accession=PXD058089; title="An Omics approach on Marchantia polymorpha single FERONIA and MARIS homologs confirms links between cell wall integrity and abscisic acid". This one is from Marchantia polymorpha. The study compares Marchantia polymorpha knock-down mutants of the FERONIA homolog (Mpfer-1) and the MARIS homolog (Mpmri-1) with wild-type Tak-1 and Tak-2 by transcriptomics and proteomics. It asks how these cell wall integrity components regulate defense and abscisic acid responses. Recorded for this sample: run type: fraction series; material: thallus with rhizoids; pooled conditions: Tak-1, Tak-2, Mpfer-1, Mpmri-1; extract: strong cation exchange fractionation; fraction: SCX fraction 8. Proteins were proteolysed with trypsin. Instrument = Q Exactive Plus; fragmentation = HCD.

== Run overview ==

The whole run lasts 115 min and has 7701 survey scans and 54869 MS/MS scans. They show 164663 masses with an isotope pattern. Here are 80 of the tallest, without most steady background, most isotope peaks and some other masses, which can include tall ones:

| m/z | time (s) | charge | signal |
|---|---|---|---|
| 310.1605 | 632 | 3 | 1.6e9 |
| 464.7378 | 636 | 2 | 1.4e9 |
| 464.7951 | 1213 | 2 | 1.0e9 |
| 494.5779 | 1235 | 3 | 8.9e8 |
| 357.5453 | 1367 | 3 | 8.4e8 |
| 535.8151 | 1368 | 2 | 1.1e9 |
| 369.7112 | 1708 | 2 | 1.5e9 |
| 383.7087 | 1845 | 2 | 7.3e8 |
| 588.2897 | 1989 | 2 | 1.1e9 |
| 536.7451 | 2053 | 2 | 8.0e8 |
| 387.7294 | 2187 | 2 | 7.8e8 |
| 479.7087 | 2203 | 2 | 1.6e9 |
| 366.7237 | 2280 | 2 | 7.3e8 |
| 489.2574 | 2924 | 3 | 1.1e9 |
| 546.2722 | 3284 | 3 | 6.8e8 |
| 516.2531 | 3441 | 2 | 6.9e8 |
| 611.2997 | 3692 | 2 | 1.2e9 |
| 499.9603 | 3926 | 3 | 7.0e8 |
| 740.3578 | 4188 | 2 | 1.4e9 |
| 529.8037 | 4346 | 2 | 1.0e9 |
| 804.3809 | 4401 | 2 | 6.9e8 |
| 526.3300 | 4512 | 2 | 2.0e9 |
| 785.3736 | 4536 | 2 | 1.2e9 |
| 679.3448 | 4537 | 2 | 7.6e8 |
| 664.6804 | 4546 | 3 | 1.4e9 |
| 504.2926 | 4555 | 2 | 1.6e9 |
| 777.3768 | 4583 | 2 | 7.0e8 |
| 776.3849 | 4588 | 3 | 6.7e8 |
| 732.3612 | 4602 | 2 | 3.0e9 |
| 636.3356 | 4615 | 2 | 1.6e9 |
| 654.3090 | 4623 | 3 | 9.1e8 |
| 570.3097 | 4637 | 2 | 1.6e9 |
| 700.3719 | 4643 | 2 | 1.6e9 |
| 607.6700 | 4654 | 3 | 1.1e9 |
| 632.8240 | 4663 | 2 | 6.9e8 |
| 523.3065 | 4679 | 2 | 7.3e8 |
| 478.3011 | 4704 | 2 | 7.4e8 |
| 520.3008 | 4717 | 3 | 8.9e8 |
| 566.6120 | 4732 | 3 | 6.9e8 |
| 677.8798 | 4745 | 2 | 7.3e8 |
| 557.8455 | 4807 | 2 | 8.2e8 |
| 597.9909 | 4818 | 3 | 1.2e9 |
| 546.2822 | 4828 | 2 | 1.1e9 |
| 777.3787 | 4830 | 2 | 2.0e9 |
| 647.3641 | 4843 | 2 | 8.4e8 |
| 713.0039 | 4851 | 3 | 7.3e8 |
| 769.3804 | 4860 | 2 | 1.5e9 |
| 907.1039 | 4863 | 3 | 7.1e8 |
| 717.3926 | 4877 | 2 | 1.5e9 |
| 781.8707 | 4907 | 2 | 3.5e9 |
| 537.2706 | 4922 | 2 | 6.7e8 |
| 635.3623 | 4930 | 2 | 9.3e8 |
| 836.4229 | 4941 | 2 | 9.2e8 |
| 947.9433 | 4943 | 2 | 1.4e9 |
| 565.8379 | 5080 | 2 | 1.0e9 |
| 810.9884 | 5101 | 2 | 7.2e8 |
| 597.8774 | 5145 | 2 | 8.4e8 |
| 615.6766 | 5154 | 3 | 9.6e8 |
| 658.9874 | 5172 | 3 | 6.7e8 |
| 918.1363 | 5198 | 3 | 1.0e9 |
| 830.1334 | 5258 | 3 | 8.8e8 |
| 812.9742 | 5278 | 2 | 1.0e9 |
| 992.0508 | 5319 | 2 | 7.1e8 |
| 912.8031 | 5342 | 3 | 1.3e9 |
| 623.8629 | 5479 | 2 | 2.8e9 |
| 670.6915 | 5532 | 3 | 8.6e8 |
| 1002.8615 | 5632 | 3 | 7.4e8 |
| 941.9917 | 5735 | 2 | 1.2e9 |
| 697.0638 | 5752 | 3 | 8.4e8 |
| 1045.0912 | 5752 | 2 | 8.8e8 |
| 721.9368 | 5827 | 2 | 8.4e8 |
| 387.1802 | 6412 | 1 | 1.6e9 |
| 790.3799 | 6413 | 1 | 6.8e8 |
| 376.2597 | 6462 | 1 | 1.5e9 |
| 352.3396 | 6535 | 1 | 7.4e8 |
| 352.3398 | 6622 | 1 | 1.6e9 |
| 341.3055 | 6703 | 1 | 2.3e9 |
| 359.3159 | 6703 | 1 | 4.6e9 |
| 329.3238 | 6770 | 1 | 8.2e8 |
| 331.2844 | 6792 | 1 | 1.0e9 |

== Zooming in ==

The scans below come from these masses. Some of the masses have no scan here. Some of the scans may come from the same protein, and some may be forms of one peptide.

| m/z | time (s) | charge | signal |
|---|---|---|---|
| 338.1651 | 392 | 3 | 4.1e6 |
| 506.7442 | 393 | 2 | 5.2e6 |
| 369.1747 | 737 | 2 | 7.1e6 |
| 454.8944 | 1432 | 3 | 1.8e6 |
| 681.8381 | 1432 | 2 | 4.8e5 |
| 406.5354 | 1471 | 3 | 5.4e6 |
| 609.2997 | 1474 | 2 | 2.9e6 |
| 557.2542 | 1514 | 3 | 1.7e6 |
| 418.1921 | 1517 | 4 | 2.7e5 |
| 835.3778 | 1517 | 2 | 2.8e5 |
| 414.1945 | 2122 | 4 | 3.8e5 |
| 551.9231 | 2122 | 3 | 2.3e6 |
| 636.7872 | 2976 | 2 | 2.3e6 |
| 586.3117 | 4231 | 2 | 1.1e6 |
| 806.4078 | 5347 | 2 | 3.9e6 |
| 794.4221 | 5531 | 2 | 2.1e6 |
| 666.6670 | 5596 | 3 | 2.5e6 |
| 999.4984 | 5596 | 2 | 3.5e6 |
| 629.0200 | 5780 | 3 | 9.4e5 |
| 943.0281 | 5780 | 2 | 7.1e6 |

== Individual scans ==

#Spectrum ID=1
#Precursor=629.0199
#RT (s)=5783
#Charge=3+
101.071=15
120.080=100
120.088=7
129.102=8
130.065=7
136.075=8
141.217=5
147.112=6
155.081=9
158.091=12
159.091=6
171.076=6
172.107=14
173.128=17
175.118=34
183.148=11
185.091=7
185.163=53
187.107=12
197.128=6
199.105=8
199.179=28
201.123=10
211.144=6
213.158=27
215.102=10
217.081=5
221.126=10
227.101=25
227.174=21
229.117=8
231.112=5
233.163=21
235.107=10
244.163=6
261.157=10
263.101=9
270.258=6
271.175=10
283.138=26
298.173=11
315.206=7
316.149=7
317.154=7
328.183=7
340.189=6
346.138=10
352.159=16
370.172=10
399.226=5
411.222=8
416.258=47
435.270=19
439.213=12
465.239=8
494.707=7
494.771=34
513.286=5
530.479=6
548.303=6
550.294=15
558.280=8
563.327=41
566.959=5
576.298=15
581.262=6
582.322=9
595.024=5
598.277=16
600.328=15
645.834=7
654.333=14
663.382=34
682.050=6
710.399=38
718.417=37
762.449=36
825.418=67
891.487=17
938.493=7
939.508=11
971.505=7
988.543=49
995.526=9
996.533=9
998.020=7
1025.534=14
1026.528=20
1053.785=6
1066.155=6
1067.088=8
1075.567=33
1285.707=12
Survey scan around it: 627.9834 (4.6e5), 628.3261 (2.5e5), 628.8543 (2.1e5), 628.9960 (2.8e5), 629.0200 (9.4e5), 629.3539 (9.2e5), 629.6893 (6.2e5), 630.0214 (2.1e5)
Possible sequences:
1. LLASGASPISPEVLDFLR	confident, 99%
From: Long-chain-fatty-acid--CoA ligase (AXG93_960s1340, A0A176VG60)
Marked peaks: 120.08 [immonium F], 988.54 [y8], 762.45 [y6], 175.12 [y1], 494.77 [y8(2+)], 663.38 [y5], 1075.57 [y9], 199.18 [a2], 227.17 [b2], 435.27 [y3], 891.49 [y7], 550.29 [y4], 600.33 [b7], 1285.71 [y11], 158.09 [y1-17], 298.17 [int. SPI], 271.18 [y2-17], 582.32 [b7-18], 971.51 [y8-17]
Further peaks fit a co-eluting peptide: LVDTFPGQSIDFFGALR (3+, m/z 628.33): 213.16 [b2], 328.18 [b3], 416.26 [y4], 563.33 [y5], 576.30 [b5], 825.42 [y7], 1025.53 [y9]

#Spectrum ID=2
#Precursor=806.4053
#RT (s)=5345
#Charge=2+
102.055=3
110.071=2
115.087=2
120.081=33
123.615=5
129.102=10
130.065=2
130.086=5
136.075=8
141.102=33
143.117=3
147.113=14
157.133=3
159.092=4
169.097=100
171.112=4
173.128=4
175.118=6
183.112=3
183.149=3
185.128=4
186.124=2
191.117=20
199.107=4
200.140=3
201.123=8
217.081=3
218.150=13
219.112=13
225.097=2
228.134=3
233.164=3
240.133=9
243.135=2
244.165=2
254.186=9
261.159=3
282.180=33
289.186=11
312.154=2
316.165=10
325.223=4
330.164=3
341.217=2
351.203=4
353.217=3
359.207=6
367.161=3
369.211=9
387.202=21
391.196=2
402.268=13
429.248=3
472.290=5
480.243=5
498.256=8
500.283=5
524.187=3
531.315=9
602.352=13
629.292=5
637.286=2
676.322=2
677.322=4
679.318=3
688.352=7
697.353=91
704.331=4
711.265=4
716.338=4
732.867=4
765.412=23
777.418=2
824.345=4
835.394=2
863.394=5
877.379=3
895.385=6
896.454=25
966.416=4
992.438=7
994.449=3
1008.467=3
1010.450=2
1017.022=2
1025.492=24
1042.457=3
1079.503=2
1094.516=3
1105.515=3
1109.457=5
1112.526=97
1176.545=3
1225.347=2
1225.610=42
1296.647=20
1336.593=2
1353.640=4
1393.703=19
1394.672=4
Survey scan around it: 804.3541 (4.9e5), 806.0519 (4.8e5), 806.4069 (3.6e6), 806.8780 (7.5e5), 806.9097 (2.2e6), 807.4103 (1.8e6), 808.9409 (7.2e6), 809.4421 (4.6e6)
Possible sequences:
1. FAPAISEMYAELAAK	confident, 99%
From: Long-chain-fatty-acid--CoA ligase (AXG93_960s1340, A0A176VG60)
Marked peaks: 169.10 [int. AP], 1112.53 [y10], 697.35 [y13(2+)], 1225.61 [y11], 282.18 [int. PAI], 141.10 [int. AP-28], 120.08 [immonium F], 896.45 [y8], 1025.49 [y9], 765.41 [y7], 387.20 [b4], 191.12 [a2], 1296.65 [y12], 1393.70 [y13], 147.11 [y1], 219.11 [b2], 602.35 [y6], 402.27 [y4], 218.15 [y2], 289.19 [y3], 316.17 [b3], 129.10 [y1-18], 369.21 [int. PAIS], 531.32 [y5], 240.13 [int. APA], 136.08 [immonium Y], 498.26 [int. PAISE], 201.12 [y2-17], 688.35 [y13-18(2+)], 359.21 [a4], 500.28 [b5], 130.09 [y1-17], 472.29 [a5], 629.29 [int. PAISEM], 732.87 [y14(2+)], 1394.67 [b13], 185.13 [int. AI], 102.06 [immonium E], 157.13 [int. AI-28], 1094.52 [y10-18], 353.22 [int. APAI], 217.08 [int. SE], 1008.47 [y9-17], 200.14 [y2-18], 330.16 [int. ISE], 312.15 [int. ISE-18], 243.14 [int. EL]

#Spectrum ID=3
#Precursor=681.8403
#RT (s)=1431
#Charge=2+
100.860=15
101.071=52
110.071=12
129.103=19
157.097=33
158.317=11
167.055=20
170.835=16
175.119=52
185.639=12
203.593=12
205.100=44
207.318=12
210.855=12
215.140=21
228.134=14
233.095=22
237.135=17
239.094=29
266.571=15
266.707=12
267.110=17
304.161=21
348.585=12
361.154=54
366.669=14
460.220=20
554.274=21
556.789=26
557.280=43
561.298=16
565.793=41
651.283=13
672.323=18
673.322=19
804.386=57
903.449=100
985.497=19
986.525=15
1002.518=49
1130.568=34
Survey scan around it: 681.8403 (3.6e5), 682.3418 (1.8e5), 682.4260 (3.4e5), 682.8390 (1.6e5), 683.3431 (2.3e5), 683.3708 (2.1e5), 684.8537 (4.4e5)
Possible sequences:
1. TMQVVNEKEER	confident, 99%
From: Uncharacterized protein (AXG93_2507s1200, A0A176W5J6)
Marked peaks: 903.45 [y7], 804.39 [y6], 361.15 [b3], 175.12 [y1], 101.07 [immonium Q], 1002.52 [y8], 205.10 [a2], 557.28 [y9-17(2+)], 565.79 [y9(2+)], 1130.57 [y9], 556.79 [y9-18(2+)], 233.10 [b2], 304.16 [y2], 460.22 [b4], 985.50 [y8-17], 672.32 [y5-18], 561.30 [y4], 228.13 [int. QV]

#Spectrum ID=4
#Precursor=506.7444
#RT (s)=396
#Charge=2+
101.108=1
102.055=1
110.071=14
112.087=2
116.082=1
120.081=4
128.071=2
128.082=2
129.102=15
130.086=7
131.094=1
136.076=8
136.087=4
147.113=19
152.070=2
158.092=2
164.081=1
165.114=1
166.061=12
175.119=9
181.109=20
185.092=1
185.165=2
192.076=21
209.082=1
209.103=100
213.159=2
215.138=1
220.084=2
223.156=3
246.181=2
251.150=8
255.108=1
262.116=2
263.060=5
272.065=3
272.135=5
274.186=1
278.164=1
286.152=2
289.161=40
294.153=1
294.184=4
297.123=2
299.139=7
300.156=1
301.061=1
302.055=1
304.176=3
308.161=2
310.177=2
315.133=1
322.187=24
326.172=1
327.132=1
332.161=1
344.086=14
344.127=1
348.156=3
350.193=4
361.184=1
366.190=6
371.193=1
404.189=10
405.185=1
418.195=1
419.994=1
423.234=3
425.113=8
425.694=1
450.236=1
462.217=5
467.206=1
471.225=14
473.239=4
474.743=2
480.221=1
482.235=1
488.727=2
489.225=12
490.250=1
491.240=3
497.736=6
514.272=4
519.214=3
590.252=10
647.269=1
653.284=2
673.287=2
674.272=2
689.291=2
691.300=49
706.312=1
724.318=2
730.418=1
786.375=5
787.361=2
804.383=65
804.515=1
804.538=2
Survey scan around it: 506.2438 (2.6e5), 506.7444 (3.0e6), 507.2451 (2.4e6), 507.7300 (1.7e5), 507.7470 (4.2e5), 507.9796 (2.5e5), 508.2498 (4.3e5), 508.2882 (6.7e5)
Possible sequences:
1. AHLTADDNR	confident, 99%
From: Uncharacterized protein (AXG93_2507s1200, A0A176W5J6)
Marked peaks: 209.10 [b2], 804.38 [y7], 691.30 [y6], 289.16 [y2], 322.19 [b3], 181.11 [a2], 471.23 [y8(2+)], 110.07 [immonium H], 590.25 [y5], 404.19 [y3], 175.12 [y1], 251.15 [int. HL], 497.74 [precursor-18(2+)], 786.38 [y7-18], 272.14 [y2-17], 462.22 [y8-18(2+)], 223.16 [int. HL-28], 519.21 [y4], 304.18 [b3-18], 423.23 [b4], 724.32 [b7], 158.09 [y1-17], 787.36 [y7-17], 674.27 [y6-17], 112.09 [immonium R-17], 673.29 [y6-18], 215.14 [int. LT], 706.31 [b7-18]

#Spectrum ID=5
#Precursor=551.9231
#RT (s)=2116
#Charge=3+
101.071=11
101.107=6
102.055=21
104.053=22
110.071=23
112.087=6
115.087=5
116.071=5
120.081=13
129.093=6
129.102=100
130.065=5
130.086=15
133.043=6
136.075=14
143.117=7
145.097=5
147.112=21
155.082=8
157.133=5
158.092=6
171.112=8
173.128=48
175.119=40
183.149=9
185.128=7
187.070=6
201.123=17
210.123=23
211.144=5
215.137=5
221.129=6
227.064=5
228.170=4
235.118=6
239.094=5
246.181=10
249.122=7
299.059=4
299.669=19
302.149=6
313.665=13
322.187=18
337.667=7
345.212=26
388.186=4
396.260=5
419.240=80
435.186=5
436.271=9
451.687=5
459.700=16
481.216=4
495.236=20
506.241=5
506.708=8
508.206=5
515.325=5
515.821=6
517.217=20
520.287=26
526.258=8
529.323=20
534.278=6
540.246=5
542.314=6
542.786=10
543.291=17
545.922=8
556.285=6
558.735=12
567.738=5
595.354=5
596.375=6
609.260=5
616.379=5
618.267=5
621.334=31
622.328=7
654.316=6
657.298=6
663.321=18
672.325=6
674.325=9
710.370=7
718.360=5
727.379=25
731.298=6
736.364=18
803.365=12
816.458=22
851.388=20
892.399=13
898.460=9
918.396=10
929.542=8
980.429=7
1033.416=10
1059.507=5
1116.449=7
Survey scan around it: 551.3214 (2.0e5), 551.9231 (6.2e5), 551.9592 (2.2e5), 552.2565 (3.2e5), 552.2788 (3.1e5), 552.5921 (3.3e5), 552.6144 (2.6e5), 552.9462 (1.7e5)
Possible sequences:
1. KREEMEDDTTPFR	confident, 99%
From: Uncharacterized protein (AXG93_167s1370, A0A176WQQ4)
Marked peaks: 419.24 [y3], 175.12 [y1], 621.33 [y5], 520.29 [y4], 210.12 [y3(2+)], 104.05 [immonium M], 102.06 [immonium E], 517.22 [b8(2+)], 851.39 [y7], 322.19 [y2], 736.36 [y6], 543.29 [b4], 459.70 [b7(2+)], 120.08 [immonium F], 558.74 [b9-18(2+)], 803.37 [b6], 918.40 [b7], 1033.42 [b8], 674.33 [b5], 545.92 [precursor-18(3+)], 526.26 [b4-17], 980.43 [y8], 337.67 [b5(2+)], 1116.45 [b9-18], 101.11 [a1], 158.09 [y1-17], 112.09 [immonium R-17], 657.30 [b5-17], 609.26 [b10-18(2+)], 508.21 [b8-18(2+)], 618.27 [b10(2+)], 567.74 [b9(2+)], 718.36 [y6-18]

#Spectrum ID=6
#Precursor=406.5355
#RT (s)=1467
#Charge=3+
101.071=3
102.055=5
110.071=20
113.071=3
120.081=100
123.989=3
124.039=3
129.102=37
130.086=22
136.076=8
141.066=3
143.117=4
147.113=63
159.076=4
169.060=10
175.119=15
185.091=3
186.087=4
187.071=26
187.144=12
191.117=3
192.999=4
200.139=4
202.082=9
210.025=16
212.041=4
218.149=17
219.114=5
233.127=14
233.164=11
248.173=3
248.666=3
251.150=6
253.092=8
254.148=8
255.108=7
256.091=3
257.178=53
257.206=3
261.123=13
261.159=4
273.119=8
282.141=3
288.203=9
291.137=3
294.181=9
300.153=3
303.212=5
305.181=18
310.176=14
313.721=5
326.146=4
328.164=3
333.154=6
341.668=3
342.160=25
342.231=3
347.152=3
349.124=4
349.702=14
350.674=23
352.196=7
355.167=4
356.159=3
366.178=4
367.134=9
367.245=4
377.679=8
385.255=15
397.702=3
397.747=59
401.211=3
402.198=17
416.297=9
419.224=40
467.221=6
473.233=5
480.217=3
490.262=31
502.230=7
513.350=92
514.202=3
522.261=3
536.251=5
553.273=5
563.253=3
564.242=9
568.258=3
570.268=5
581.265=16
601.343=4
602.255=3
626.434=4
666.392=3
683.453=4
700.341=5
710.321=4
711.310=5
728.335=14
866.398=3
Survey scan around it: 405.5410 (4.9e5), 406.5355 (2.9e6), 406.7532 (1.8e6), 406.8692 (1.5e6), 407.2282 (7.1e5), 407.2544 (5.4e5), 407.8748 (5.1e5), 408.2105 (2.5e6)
Possible sequences:
1. TLHDNFANSAK	confident, 99%
From: Long-chain-fatty-acid--CoA ligase (AXG93_960s1340, A0A176VG60)
Marked peaks: 120.08 [immonium F], 147.11 [y1], 419.22 [y4], 129.10 [y1-18], 490.26 [y5], 130.09 [y1-17], 110.07 [immonium H], 305.18 [y3], 402.20 [y4-17], 218.15 [y2], 581.27 [b5], 728.34 [b6], 187.14 [a2], 564.24 [b5-17], 367.13 [int. HDN], 273.12 [int. ANS], 502.23 [y9(2+)], 352.20 [b3], 255.11 [int. ANS-18], 333.15 [int. NFA], 467.22 [b4], 553.27 [a5], 700.34 [a6], 711.31 [b6-17], 473.23 [y5-17], 710.32 [b6-18], 200.14 [y2-18], 366.18 [int. LHD], 480.22 [int. LHDN], 514.20 [int. HDNF], 563.25 [b5-18], 291.14 [b5(2+)], 866.40 [y8], 356.16 [b6-17(2+)], 401.21 [y4-18]
Further peaks fit a co-eluting peptide: EGLPLRK (2+, m/z 406.75): 187.07 [b2], 300.15 [b3], 303.21 [y2], 416.30 [y3], 513.35 [y4], 626.43 [y5], 666.39 [b6], 683.45 [y6]

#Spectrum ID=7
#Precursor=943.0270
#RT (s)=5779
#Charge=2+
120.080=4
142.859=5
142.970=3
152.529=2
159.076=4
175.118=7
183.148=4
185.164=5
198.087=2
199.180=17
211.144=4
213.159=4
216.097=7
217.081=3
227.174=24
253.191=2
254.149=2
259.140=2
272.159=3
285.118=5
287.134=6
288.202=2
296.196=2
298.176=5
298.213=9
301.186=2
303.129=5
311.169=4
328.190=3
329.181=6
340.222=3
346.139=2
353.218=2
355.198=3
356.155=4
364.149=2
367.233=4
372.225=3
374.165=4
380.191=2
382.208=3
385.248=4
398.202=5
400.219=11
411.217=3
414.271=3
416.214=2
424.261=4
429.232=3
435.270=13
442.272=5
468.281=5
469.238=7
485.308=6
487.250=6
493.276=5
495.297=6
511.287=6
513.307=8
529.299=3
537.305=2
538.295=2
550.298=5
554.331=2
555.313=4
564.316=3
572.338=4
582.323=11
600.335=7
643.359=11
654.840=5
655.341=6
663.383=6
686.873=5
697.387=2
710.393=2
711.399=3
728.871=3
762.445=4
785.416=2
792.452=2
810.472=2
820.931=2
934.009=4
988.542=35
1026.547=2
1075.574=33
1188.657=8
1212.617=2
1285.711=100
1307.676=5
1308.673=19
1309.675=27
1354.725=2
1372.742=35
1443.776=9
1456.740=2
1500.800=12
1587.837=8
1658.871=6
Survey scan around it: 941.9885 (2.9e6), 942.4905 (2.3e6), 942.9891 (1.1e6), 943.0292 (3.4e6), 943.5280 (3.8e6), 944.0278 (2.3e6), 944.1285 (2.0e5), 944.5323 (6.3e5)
The same neutral mass as scan 1, at another charge and at about the same time. Recurring here: that scan's y1, y3, y4, y5, y6, y8, y9 and y11.
Possible sequences:
1. LLASGASPISPEVLDFLR	confident, 99%
From: Long-chain-fatty-acid--CoA ligase (AXG93_960s1340, A0A176VG60)
Marked peaks: 1285.71 [y11], 988.54 [y8], 1372.74 [y12], 1075.57 [y9], 227.17 [b2], 199.18 [a2], 435.27 [y3], 1500.80 [y14], 582.32 [b7-18], 643.36 [y11(2+)], 298.21 [b3], 1443.78 [y13], 1188.66 [y10], 1587.84 [y15], 513.31 [b6], 216.10 [int. ASG], 175.12 [y1], 600.34 [b7], 485.31 [a6], 329.18 [int. LASG], 287.13 [int. ASGA], 663.38 [y5], 495.30 [b6-18], 1658.87 [y16], 686.87 [y12(2+)], 298.18 [int. SPI], 303.13 [int. SGAS], 550.30 [y4], 185.16 [int. VL-28], 367.23 [b4-18], 762.45 [y6], 183.15 [int. PI-28], 213.16 [int. VL], 120.08 [immonium F], 159.08 [int. AS], 934.01 [precursor-18(2+)], 385.25 [b4], 211.14 [int. PI], 572.34 [a7], 272.16 [int. LAS], 697.39 [b8], 198.09 [int. ASG-18], 810.47 [b9], 820.93 [y16-18(2+)], 1354.73 [y12-18], 538.30 [y9(2+)], 254.15 [int. LAS-18], 785.42 [y15-18(2+)], 792.45 [b9-18], 288.20 [y2]

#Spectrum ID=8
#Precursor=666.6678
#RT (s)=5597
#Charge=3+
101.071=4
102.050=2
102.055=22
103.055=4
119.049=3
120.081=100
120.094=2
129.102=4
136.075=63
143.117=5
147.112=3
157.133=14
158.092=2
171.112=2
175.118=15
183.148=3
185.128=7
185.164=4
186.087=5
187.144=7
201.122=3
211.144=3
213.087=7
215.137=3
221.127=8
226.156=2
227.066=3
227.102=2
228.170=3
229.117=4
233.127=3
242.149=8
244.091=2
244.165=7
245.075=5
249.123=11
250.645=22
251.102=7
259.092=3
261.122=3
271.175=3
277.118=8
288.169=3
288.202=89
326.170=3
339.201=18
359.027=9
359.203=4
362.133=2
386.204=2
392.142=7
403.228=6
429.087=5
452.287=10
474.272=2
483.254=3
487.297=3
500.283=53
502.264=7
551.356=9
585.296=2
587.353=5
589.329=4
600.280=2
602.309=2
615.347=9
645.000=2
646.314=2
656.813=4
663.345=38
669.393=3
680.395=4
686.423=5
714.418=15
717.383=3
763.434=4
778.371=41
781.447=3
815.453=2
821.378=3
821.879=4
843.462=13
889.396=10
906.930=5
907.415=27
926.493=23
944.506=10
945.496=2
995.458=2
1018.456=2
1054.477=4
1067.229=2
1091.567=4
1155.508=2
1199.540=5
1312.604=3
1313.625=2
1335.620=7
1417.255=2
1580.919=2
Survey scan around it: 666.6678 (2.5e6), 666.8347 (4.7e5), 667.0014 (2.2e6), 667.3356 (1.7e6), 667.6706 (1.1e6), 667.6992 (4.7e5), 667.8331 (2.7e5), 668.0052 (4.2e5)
Possible sequences:
1. YPLQLVETFEDYPDIR	confident, 99%
From: Long-chain-fatty-acid--CoA ligase (AXG93_960s1340, A0A176VG60)
Marked peaks: 120.08 [immonium F], 288.20 [y2], 136.08 [immonium Y], 500.28 [y4], 778.37 [y6], 663.35 [y5], 907.42 [y7], 926.49 [b8-18], 250.65 [y4(2+)], 102.06 [immonium E], 339.20 [int. PLQ], 714.42 [b6], 175.12 [y1], 843.46 [b7], 249.12 [int. TF], 944.51 [b8], 889.40 [y7-18], 452.29 [int. PLQL], 615.35 [b5], 551.36 [int. PLQLV], 221.13 [int. TF-28], 277.12 [int. FE], 242.15 [int. LQ], 213.09 [int. PD], 502.26 [b4], 392.14 [int. FED], 403.23 [y3], 587.35 [a5], 686.42 [a6], 245.08 [int. ED], 101.07 [immonium Q], 680.40 [int. PLQLVE], 1054.48 [y8], 1091.57 [b9], 229.12 [int. VE], 483.25 [y4-17], 201.12 [int. VE-28], 271.18 [y2-17], 261.12 [b2], 233.13 [a2], 227.07 [int. ED-18], 211.14 [int. PL], 183.15 [int. PL-28], 326.17 [int. PDI], 158.09 [y1-17], 646.31 [y5-17], 474.27 [a4], 386.20 [y3-17]

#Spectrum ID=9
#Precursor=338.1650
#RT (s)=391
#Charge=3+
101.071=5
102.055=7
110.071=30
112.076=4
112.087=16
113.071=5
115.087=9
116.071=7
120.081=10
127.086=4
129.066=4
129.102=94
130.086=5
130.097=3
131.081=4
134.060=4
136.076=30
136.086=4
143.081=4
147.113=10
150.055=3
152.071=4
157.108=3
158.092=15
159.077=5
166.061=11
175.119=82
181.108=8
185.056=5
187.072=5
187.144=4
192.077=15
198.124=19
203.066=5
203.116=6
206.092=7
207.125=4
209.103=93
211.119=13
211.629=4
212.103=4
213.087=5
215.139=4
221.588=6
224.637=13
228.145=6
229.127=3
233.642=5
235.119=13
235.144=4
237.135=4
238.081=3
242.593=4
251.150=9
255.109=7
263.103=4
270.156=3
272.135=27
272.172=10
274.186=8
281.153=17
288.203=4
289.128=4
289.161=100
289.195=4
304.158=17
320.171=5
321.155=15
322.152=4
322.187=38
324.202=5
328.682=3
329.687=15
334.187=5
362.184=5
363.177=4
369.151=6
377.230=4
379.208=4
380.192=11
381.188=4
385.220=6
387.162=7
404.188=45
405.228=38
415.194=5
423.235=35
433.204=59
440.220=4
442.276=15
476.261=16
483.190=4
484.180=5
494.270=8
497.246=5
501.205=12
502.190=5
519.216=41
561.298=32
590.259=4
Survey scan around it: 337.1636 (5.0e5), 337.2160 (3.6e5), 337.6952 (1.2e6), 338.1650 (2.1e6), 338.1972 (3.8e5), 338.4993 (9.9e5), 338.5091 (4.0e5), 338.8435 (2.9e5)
Same neutral mass as scan 4, in a different charge state and at about the same time. Recurring here: that scan's b2, b3, b4, y1, y2, y3 and y4.
Possible sequences:
1. AHLTADDNR	confident, 99%
From: Uncharacterized protein (AXG93_2507s1200, A0A176W5J6)
Marked peaks: 289.16 [y2], 209.10 [b2], 175.12 [y1], 404.19 [y3], 519.22 [y4], 322.19 [b3], 405.23 [b4-18], 423.24 [b4], 110.07 [immonium H], 272.14 [y2-17], 476.26 [b5-18], 112.09 [immonium R-17], 158.09 [y1-17], 501.21 [y4-18], 251.15 [int. HL], 181.11 [a2], 494.27 [b5], 387.16 [y3-17], 203.12 [b4-18(2+)], 502.19 [y4-17], 159.08 [int. AD-28], 187.07 [int. AD], 187.14 [int. LT-28], 215.14 [int. LT], 157.11 [y1-18]

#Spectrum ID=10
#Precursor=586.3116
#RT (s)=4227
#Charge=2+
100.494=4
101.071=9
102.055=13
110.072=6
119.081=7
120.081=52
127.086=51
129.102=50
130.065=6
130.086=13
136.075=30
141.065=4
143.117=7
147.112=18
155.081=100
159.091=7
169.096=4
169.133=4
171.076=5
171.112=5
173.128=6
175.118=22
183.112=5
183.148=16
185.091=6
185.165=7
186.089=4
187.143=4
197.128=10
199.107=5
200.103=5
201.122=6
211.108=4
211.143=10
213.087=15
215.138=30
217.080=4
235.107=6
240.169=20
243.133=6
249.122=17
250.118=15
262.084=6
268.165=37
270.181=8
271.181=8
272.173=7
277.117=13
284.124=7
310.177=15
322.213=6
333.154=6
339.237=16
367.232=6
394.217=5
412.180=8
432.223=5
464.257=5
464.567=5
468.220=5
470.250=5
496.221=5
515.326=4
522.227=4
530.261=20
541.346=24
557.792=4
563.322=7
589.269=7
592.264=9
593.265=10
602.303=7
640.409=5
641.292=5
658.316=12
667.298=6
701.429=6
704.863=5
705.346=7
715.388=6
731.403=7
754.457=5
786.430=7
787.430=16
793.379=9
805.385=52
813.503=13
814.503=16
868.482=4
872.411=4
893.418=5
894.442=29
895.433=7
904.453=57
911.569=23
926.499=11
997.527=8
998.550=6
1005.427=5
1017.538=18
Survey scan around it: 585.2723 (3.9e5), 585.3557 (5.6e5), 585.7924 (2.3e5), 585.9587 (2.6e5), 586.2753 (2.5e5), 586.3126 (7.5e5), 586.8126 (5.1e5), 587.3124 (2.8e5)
Possible sequences:
1. GPIVFQGYYK	confident, 99%
From: Long-chain-fatty-acid--CoA ligase (AXG93_960s1340, A0A176VG60)
Marked peaks: 155.08 [b2], 904.45 [y7], 120.08 [immonium F], 805.39 [y6], 127.09 [a2], 129.10 [y1-18], 268.17 [b3], 136.08 [immonium Y], 240.17 [a3], 530.26 [y4], 147.11 [y1], 1017.54 [y8], 339.24 [a4], 183.15 [int. PI-28], 310.18 [y2], 130.09 [y1-17], 658.32 [y5], 211.14 [int. PI], 101.07 [immonium Q], 333.15 [int. FQG], 367.23 [b4], 641.29 [y5-17], 432.22 [int. VFQG], 496.22 [int. FQGY]

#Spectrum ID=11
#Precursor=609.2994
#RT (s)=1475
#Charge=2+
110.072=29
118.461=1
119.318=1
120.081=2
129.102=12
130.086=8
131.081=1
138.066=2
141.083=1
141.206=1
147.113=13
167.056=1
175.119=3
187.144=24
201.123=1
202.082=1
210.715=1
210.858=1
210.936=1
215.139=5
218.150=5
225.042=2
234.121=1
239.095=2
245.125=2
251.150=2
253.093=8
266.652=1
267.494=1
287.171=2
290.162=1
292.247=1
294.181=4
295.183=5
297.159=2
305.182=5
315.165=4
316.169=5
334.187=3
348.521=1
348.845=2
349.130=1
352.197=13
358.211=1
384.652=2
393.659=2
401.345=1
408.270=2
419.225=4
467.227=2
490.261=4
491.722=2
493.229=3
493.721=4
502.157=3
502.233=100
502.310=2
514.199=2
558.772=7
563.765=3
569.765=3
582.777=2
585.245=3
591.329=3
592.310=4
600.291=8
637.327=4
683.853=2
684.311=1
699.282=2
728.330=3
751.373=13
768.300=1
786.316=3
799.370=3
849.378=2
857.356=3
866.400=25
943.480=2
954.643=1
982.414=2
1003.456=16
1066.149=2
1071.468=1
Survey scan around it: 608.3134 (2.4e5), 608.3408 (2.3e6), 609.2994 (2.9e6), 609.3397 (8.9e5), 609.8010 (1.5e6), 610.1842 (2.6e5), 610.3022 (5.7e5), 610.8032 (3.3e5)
The same neutral mass as scan 6, at another charge and at about the same time. Shared peaks include scan 6's b6, y1, y2, y3, y4, y5, y8 and y9(2+).
Possible sequences:
1. TLHDNFANSAK	confident, 99%
From: Long-chain-fatty-acid--CoA ligase (AXG93_960s1340, A0A176VG60)
Marked peaks: 502.23 [y9(2+)], 110.07 [immonium H], 866.40 [y8], 187.14 [a2], 1003.46 [y9], 751.37 [y7], 147.11 [y1], 352.20 [b3], 129.10 [y1-18], 130.09 [y1-17], 253.09 [int. HD], 600.29 [precursor-18(2+)], 558.77 [y10(2+)], 218.15 [y2], 305.18 [y3], 215.14 [b2], 493.72 [y9-17(2+)], 490.26 [y5], 637.33 [y6], 419.23 [y4], 334.19 [b3-18], 493.23 [y9-18(2+)], 728.33 [b6], 799.37 [b7], 467.23 [b4], 287.17 [y3-18], 120.08 [immonium F], 491.72 [b9-18(2+)], 251.15 [int. LH], 849.38 [y8-17], 201.12 [y2-17], 202.08 [int. NS]

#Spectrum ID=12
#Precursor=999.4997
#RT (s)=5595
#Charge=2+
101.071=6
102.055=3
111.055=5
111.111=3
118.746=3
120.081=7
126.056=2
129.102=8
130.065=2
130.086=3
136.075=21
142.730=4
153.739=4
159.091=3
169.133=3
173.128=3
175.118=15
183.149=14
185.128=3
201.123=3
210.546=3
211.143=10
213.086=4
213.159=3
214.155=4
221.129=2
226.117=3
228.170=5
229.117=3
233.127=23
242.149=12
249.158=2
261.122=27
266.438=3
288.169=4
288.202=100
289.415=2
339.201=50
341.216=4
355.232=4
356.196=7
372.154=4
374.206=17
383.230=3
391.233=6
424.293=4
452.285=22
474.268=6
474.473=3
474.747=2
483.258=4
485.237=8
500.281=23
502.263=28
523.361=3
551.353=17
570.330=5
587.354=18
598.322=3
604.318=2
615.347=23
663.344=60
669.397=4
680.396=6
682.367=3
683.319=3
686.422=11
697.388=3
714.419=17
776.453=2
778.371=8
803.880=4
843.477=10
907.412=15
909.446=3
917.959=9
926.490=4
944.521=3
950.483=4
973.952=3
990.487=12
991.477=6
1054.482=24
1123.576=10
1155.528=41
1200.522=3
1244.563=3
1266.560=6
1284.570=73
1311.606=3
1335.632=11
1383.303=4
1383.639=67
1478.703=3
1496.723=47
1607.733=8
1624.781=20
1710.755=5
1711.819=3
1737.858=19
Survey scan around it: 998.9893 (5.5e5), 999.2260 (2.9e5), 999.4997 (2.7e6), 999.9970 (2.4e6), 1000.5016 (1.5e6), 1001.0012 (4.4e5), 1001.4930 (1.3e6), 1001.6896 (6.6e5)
Same neutral mass as scan 8, at another charge and at about the same time. Recurring here: that scan's b6, y1, y2, y4, y5, y6, y7 and y8.
Possible sequences:
1. YPLQLVETFEDYPDIR	confident, 99%
From: Long-chain-fatty-acid--CoA ligase (AXG93_960s1340, A0A176VG60)
Marked peaks: 288.20 [y2], 1284.57 [y10], 1383.64 [y11], 663.34 [y5], 339.20 [int. PLQ], 1496.72 [y12], 1155.53 [y9], 502.26 [b4], 261.12 [b2], 1054.48 [y8], 233.13 [a2], 615.35 [b5], 500.28 [y4], 452.29 [int. PLQL], 136.08 [immonium Y], 1624.78 [y13], 1737.86 [y14], 587.35 [a5], 551.35 [int. PLQLV], 714.42 [b6], 374.21 [b3], 907.41 [y7], 175.12 [y1], 183.15 [int. PL-28], 990.49 [precursor-18(2+)], 242.15 [int. LQ], 1335.63 [b11], 686.42 [a6], 211.14 [int. PL], 917.96 [y15(2+)], 778.37 [y6], 485.24 [b4-17], 120.08 [immonium F], 356.20 [b3-18], 680.40 [int. PLQLVE], 1266.56 [y10-18], 474.27 [a4], 101.07 [immonium Q], 214.16 [int. LQ-28], 926.49 [b8-18], 213.09 [int. PD], 483.26 [y4-17], 341.22 [int. QLV], 355.23 [int. LQL], 102.06 [immonium E], 201.12 [int. VE-28], 697.39 [b6-17], 909.45 [y15-17(2+)], 598.32 [b5-17], 229.12 [int. VE], 1478.70 [y12-18], 213.16 [int. LV], 683.32 [y11-18(2+)]

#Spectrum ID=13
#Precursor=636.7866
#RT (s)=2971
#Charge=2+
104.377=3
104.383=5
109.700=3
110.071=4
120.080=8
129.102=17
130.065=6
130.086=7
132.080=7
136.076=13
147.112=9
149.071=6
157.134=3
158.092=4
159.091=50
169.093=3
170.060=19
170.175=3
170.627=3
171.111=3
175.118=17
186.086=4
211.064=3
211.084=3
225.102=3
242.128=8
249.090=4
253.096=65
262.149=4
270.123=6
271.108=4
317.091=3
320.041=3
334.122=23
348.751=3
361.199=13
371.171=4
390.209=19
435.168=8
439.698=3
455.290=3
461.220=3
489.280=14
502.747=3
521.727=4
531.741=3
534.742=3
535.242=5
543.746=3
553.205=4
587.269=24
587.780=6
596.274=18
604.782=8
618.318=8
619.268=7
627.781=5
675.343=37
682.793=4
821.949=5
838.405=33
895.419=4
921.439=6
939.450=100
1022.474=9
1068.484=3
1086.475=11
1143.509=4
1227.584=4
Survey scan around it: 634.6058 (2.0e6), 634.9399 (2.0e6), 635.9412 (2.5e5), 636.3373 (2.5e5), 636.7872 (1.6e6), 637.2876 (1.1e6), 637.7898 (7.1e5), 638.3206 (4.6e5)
Possible sequences:
1. WM[+15.9949]TYGEVGASR	confident, 99%
From: Long-chain-fatty-acid--CoA ligase (AXG93_960s1340, A0A176VG60)
Marked peaks: 939.45 [y9], 159.09 [immonium W], 675.34 [y7], 838.41 [y8], 334.12 [b2], 390.21 [y4], 175.12 [y1], 489.28 [y5], 136.08 [immonium Y], 1086.48 [y10], 435.17 [b3], 604.78 [precursor-64(2+)], 618.32 [y6], 921.44 [y9-18], 270.12 [b2-64], 627.78 [precursor-18(2+)], 371.17 [b3-64], 262.15 [y2], 158.09 [y1-17], 249.09 [int. M[+15.9949]T], 461.22 [y9-18(2+)], 1068.48 [y10-18], 534.74 [y10-18(2+)], 543.75 [y10(2+)]

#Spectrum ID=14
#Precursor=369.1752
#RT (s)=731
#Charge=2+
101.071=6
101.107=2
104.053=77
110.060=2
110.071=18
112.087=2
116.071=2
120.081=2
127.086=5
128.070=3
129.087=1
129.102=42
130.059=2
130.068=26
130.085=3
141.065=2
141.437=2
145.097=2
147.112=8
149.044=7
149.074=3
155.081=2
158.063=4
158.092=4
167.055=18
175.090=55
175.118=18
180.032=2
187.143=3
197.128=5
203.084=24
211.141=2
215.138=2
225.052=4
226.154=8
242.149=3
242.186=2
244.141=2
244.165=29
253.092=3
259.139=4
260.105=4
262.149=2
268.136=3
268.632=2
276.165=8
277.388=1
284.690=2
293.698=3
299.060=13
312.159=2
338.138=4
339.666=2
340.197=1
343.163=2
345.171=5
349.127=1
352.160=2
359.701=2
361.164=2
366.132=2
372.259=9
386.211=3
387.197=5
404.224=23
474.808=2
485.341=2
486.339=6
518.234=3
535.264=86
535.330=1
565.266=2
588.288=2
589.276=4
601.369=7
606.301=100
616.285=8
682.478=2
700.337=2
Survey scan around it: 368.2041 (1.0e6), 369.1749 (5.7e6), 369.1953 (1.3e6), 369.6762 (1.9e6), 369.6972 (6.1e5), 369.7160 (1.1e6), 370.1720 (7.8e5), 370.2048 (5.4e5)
Possible sequences: not identified

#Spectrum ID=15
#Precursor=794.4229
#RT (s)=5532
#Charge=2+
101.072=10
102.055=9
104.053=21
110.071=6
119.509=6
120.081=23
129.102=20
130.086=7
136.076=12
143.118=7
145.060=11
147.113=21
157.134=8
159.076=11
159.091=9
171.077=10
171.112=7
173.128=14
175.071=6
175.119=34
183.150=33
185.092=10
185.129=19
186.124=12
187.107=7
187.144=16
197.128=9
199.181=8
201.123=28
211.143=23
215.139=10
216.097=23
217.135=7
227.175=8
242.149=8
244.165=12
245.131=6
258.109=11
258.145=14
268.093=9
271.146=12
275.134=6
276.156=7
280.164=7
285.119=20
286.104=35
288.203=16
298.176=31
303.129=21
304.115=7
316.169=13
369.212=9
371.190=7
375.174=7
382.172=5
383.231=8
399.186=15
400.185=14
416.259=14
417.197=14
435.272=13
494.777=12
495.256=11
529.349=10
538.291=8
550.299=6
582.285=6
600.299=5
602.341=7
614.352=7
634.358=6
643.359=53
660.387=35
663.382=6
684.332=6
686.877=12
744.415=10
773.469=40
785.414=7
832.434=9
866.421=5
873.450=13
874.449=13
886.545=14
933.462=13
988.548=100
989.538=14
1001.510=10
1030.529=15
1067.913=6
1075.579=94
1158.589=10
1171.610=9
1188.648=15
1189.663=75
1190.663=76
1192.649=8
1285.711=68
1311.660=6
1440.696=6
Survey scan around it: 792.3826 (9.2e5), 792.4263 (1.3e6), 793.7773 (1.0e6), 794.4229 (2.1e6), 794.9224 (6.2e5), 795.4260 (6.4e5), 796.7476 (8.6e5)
Compared with scan 1, the neutral mass is about 297.21 Da lighter. Shared peaks include that scan's y1, y3, y4, y5, y8, y8(2+), y9 and y11. Shifted by that mass: scan 1's b7 to 303.13 (b4 here).
Possible sequences:
1. SGASPISPEVLDFLR	confident, 99%
From: Long-chain-fatty-acid--CoA ligase (AXG93_960s1340, A0A176VG60)
Marked peaks: 988.55 [y8], 1075.58 [y9], 1285.71 [y11], 643.36 [y11(2+)], 175.12 [y1], 298.18 [int. SPI], 216.10 [b3], 120.08 [immonium F], 303.13 [b4], 285.12 [b4-18], 288.20 [y2], 400.19 [b5], 435.27 [y3], 686.88 [y12(2+)], 494.78 [y8(2+)], 145.06 [b2], 495.26 [b6-18], 369.21 [int. ASPI], 102.06 [immonium E], 538.29 [y9(2+)], 785.41 [precursor-18(2+)], 280.16 [int. SPI-18], 275.13 [a4], 663.38 [y5], 634.36 [y11-18(2+)], 550.30 [y4], 582.29 [b7-18], 600.30 [b7], 382.17 [b5-18]

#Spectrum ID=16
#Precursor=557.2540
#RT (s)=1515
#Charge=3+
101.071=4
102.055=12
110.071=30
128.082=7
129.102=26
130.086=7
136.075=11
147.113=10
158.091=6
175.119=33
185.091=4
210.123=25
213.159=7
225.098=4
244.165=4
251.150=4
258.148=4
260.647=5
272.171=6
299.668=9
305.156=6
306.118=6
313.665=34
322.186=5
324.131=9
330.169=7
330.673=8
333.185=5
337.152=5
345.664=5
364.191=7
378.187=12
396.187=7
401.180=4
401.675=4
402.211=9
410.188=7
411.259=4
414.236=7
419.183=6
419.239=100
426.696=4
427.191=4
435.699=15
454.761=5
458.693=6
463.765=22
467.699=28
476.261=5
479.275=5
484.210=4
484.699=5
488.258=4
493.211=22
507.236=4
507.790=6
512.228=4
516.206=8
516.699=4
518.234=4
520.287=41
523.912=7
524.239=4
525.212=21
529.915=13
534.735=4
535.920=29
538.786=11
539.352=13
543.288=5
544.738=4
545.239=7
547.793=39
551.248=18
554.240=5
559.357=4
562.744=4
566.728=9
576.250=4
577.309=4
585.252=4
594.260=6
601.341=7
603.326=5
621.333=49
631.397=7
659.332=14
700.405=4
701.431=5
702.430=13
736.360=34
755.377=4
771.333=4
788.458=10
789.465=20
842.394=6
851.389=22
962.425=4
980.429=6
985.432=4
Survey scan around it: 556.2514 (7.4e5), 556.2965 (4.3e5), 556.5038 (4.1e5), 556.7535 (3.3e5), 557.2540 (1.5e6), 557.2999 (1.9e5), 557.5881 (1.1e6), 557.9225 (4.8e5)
Against scan 5, this peptide measures about 15.99 Da heavier. The peaks in common include that scan's y2, y3, y3(2+), y4, y5, y6, y7 and y8. Moved by the same mass, divided by the ion's charge: that scan's b5(2+) to 345.66, b7(2+) to 467.70, b8(2+) to 525.21.
Possible sequences:
1. KREEM[+15.9949]EDDTTPFR	confident, 99%
From: Uncharacterized protein (AXG93_167s1370, A0A176WQQ4)
Marked peaks: 419.24 [y3], 621.33 [y5], 520.29 [y4], 736.36 [y6], 175.12 [y1], 535.92 [precursor-64(3+)], 467.70 [b7(2+)], 210.12 [y3(2+)], 851.39 [y7], 525.21 [b8(2+)], 551.25 [precursor-18(3+)], 102.06 [immonium E], 566.73 [b9-18(2+)], 402.21 [y3-17], 516.21 [b8-18(2+)], 410.19 [b6(2+)], 158.09 [y1-17], 980.43 [y8], 458.69 [b7-18(2+)], 337.15 [b5-17(2+)], 322.19 [y2], 603.33 [y5-18], 543.29 [b4], 345.66 [b5(2+)], 260.65 [y4(2+)], 771.33 [y12(2+)], 401.18 [b6-18(2+)], 962.43 [y8-18], 401.68 [b6-17(2+)], 516.70 [b8-17(2+)]
Further peaks fit a co-eluting peptide: EGHSAALIGTR (2+, m/z 556.30): 324.13 [b3], 333.19 [y3], 559.36 [y5], 701.43 [y7], 788.46 [y8]

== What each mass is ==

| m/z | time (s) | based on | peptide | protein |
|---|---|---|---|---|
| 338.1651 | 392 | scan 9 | AHLTADDNR | Uncharacterized protein (A0A176W5J6) |
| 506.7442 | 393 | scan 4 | AHLTADDNR | Uncharacterized protein (A0A176W5J6) |
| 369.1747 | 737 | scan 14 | unassigned | - |
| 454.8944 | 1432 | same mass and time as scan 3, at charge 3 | TMQVVNEKEER | Uncharacterized protein (A0A176W5J6) |
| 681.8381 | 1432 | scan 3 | TMQVVNEKEER | Uncharacterized protein (A0A176W5J6) |
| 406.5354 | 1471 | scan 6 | TLHDNFANSAK | Long-chain-fatty-acid--CoA ligase (A0A176VG60) |
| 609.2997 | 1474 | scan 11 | TLHDNFANSAK | Long-chain-fatty-acid--CoA ligase (A0A176VG60) |
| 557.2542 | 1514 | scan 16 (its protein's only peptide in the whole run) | KREEM[+15.9949]EDDTTPFR | Uncharacterized protein (A0A176WQQ4) (rests on one peptide) |
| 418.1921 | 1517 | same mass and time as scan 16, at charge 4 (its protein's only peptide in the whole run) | KREEM[+15.9949]EDDTTPFR | Uncharacterized protein (A0A176WQQ4) (rests on one peptide) |
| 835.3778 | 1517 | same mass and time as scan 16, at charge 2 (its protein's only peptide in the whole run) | KREEM[+15.9949]EDDTTPFR | Uncharacterized protein (A0A176WQQ4) (rests on one peptide) |
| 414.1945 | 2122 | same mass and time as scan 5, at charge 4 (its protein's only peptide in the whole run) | KREEMEDDTTPFR | Uncharacterized protein (A0A176WQQ4) (rests on one peptide) |
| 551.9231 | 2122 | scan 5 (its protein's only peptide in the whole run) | KREEMEDDTTPFR | Uncharacterized protein (A0A176WQQ4) (rests on one peptide) |
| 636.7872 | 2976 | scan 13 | WM[+15.9949]TYGEVGASR | Long-chain-fatty-acid--CoA ligase (A0A176VG60) |
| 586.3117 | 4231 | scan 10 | GPIVFQGYYK | Long-chain-fatty-acid--CoA ligase (A0A176VG60) |
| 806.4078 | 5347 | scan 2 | FAPAISEMYAELAAK | Long-chain-fatty-acid--CoA ligase (A0A176VG60) |
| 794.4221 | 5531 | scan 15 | SGASPISPEVLDFLR | Long-chain-fatty-acid--CoA ligase (A0A176VG60) |
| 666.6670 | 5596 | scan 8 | YPLQLVETFEDYPDIR | Long-chain-fatty-acid--CoA ligase (A0A176VG60) |
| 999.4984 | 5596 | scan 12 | YPLQLVETFEDYPDIR | Long-chain-fatty-acid--CoA ligase (A0A176VG60) |
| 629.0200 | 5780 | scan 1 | LLASGASPISPEVLDFLR | Long-chain-fatty-acid--CoA ligase (A0A176VG60) |
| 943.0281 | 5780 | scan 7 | LLASGASPISPEVLDFLR | Long-chain-fatty-acid--CoA ligase (A0A176VG60) |

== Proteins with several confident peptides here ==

- Scans 1, 2, 6, 7, 8, 10, 11, 12, 13 and 15: 7 peptides of Long-chain-fatty-acid--CoA ligase (AXG93_960s1340, A0A176VG60). These scans cover residues 68-94, 118-128, 419-436, 504-513 and 679-693 of its 726 residues.
- Scans 3, 4 and 9: 2 peptides of Uncharacterized protein (AXG93_2507s1200, A0A176W5J6). These scans cover residues 62-70 and 194-204 of its 278 residues.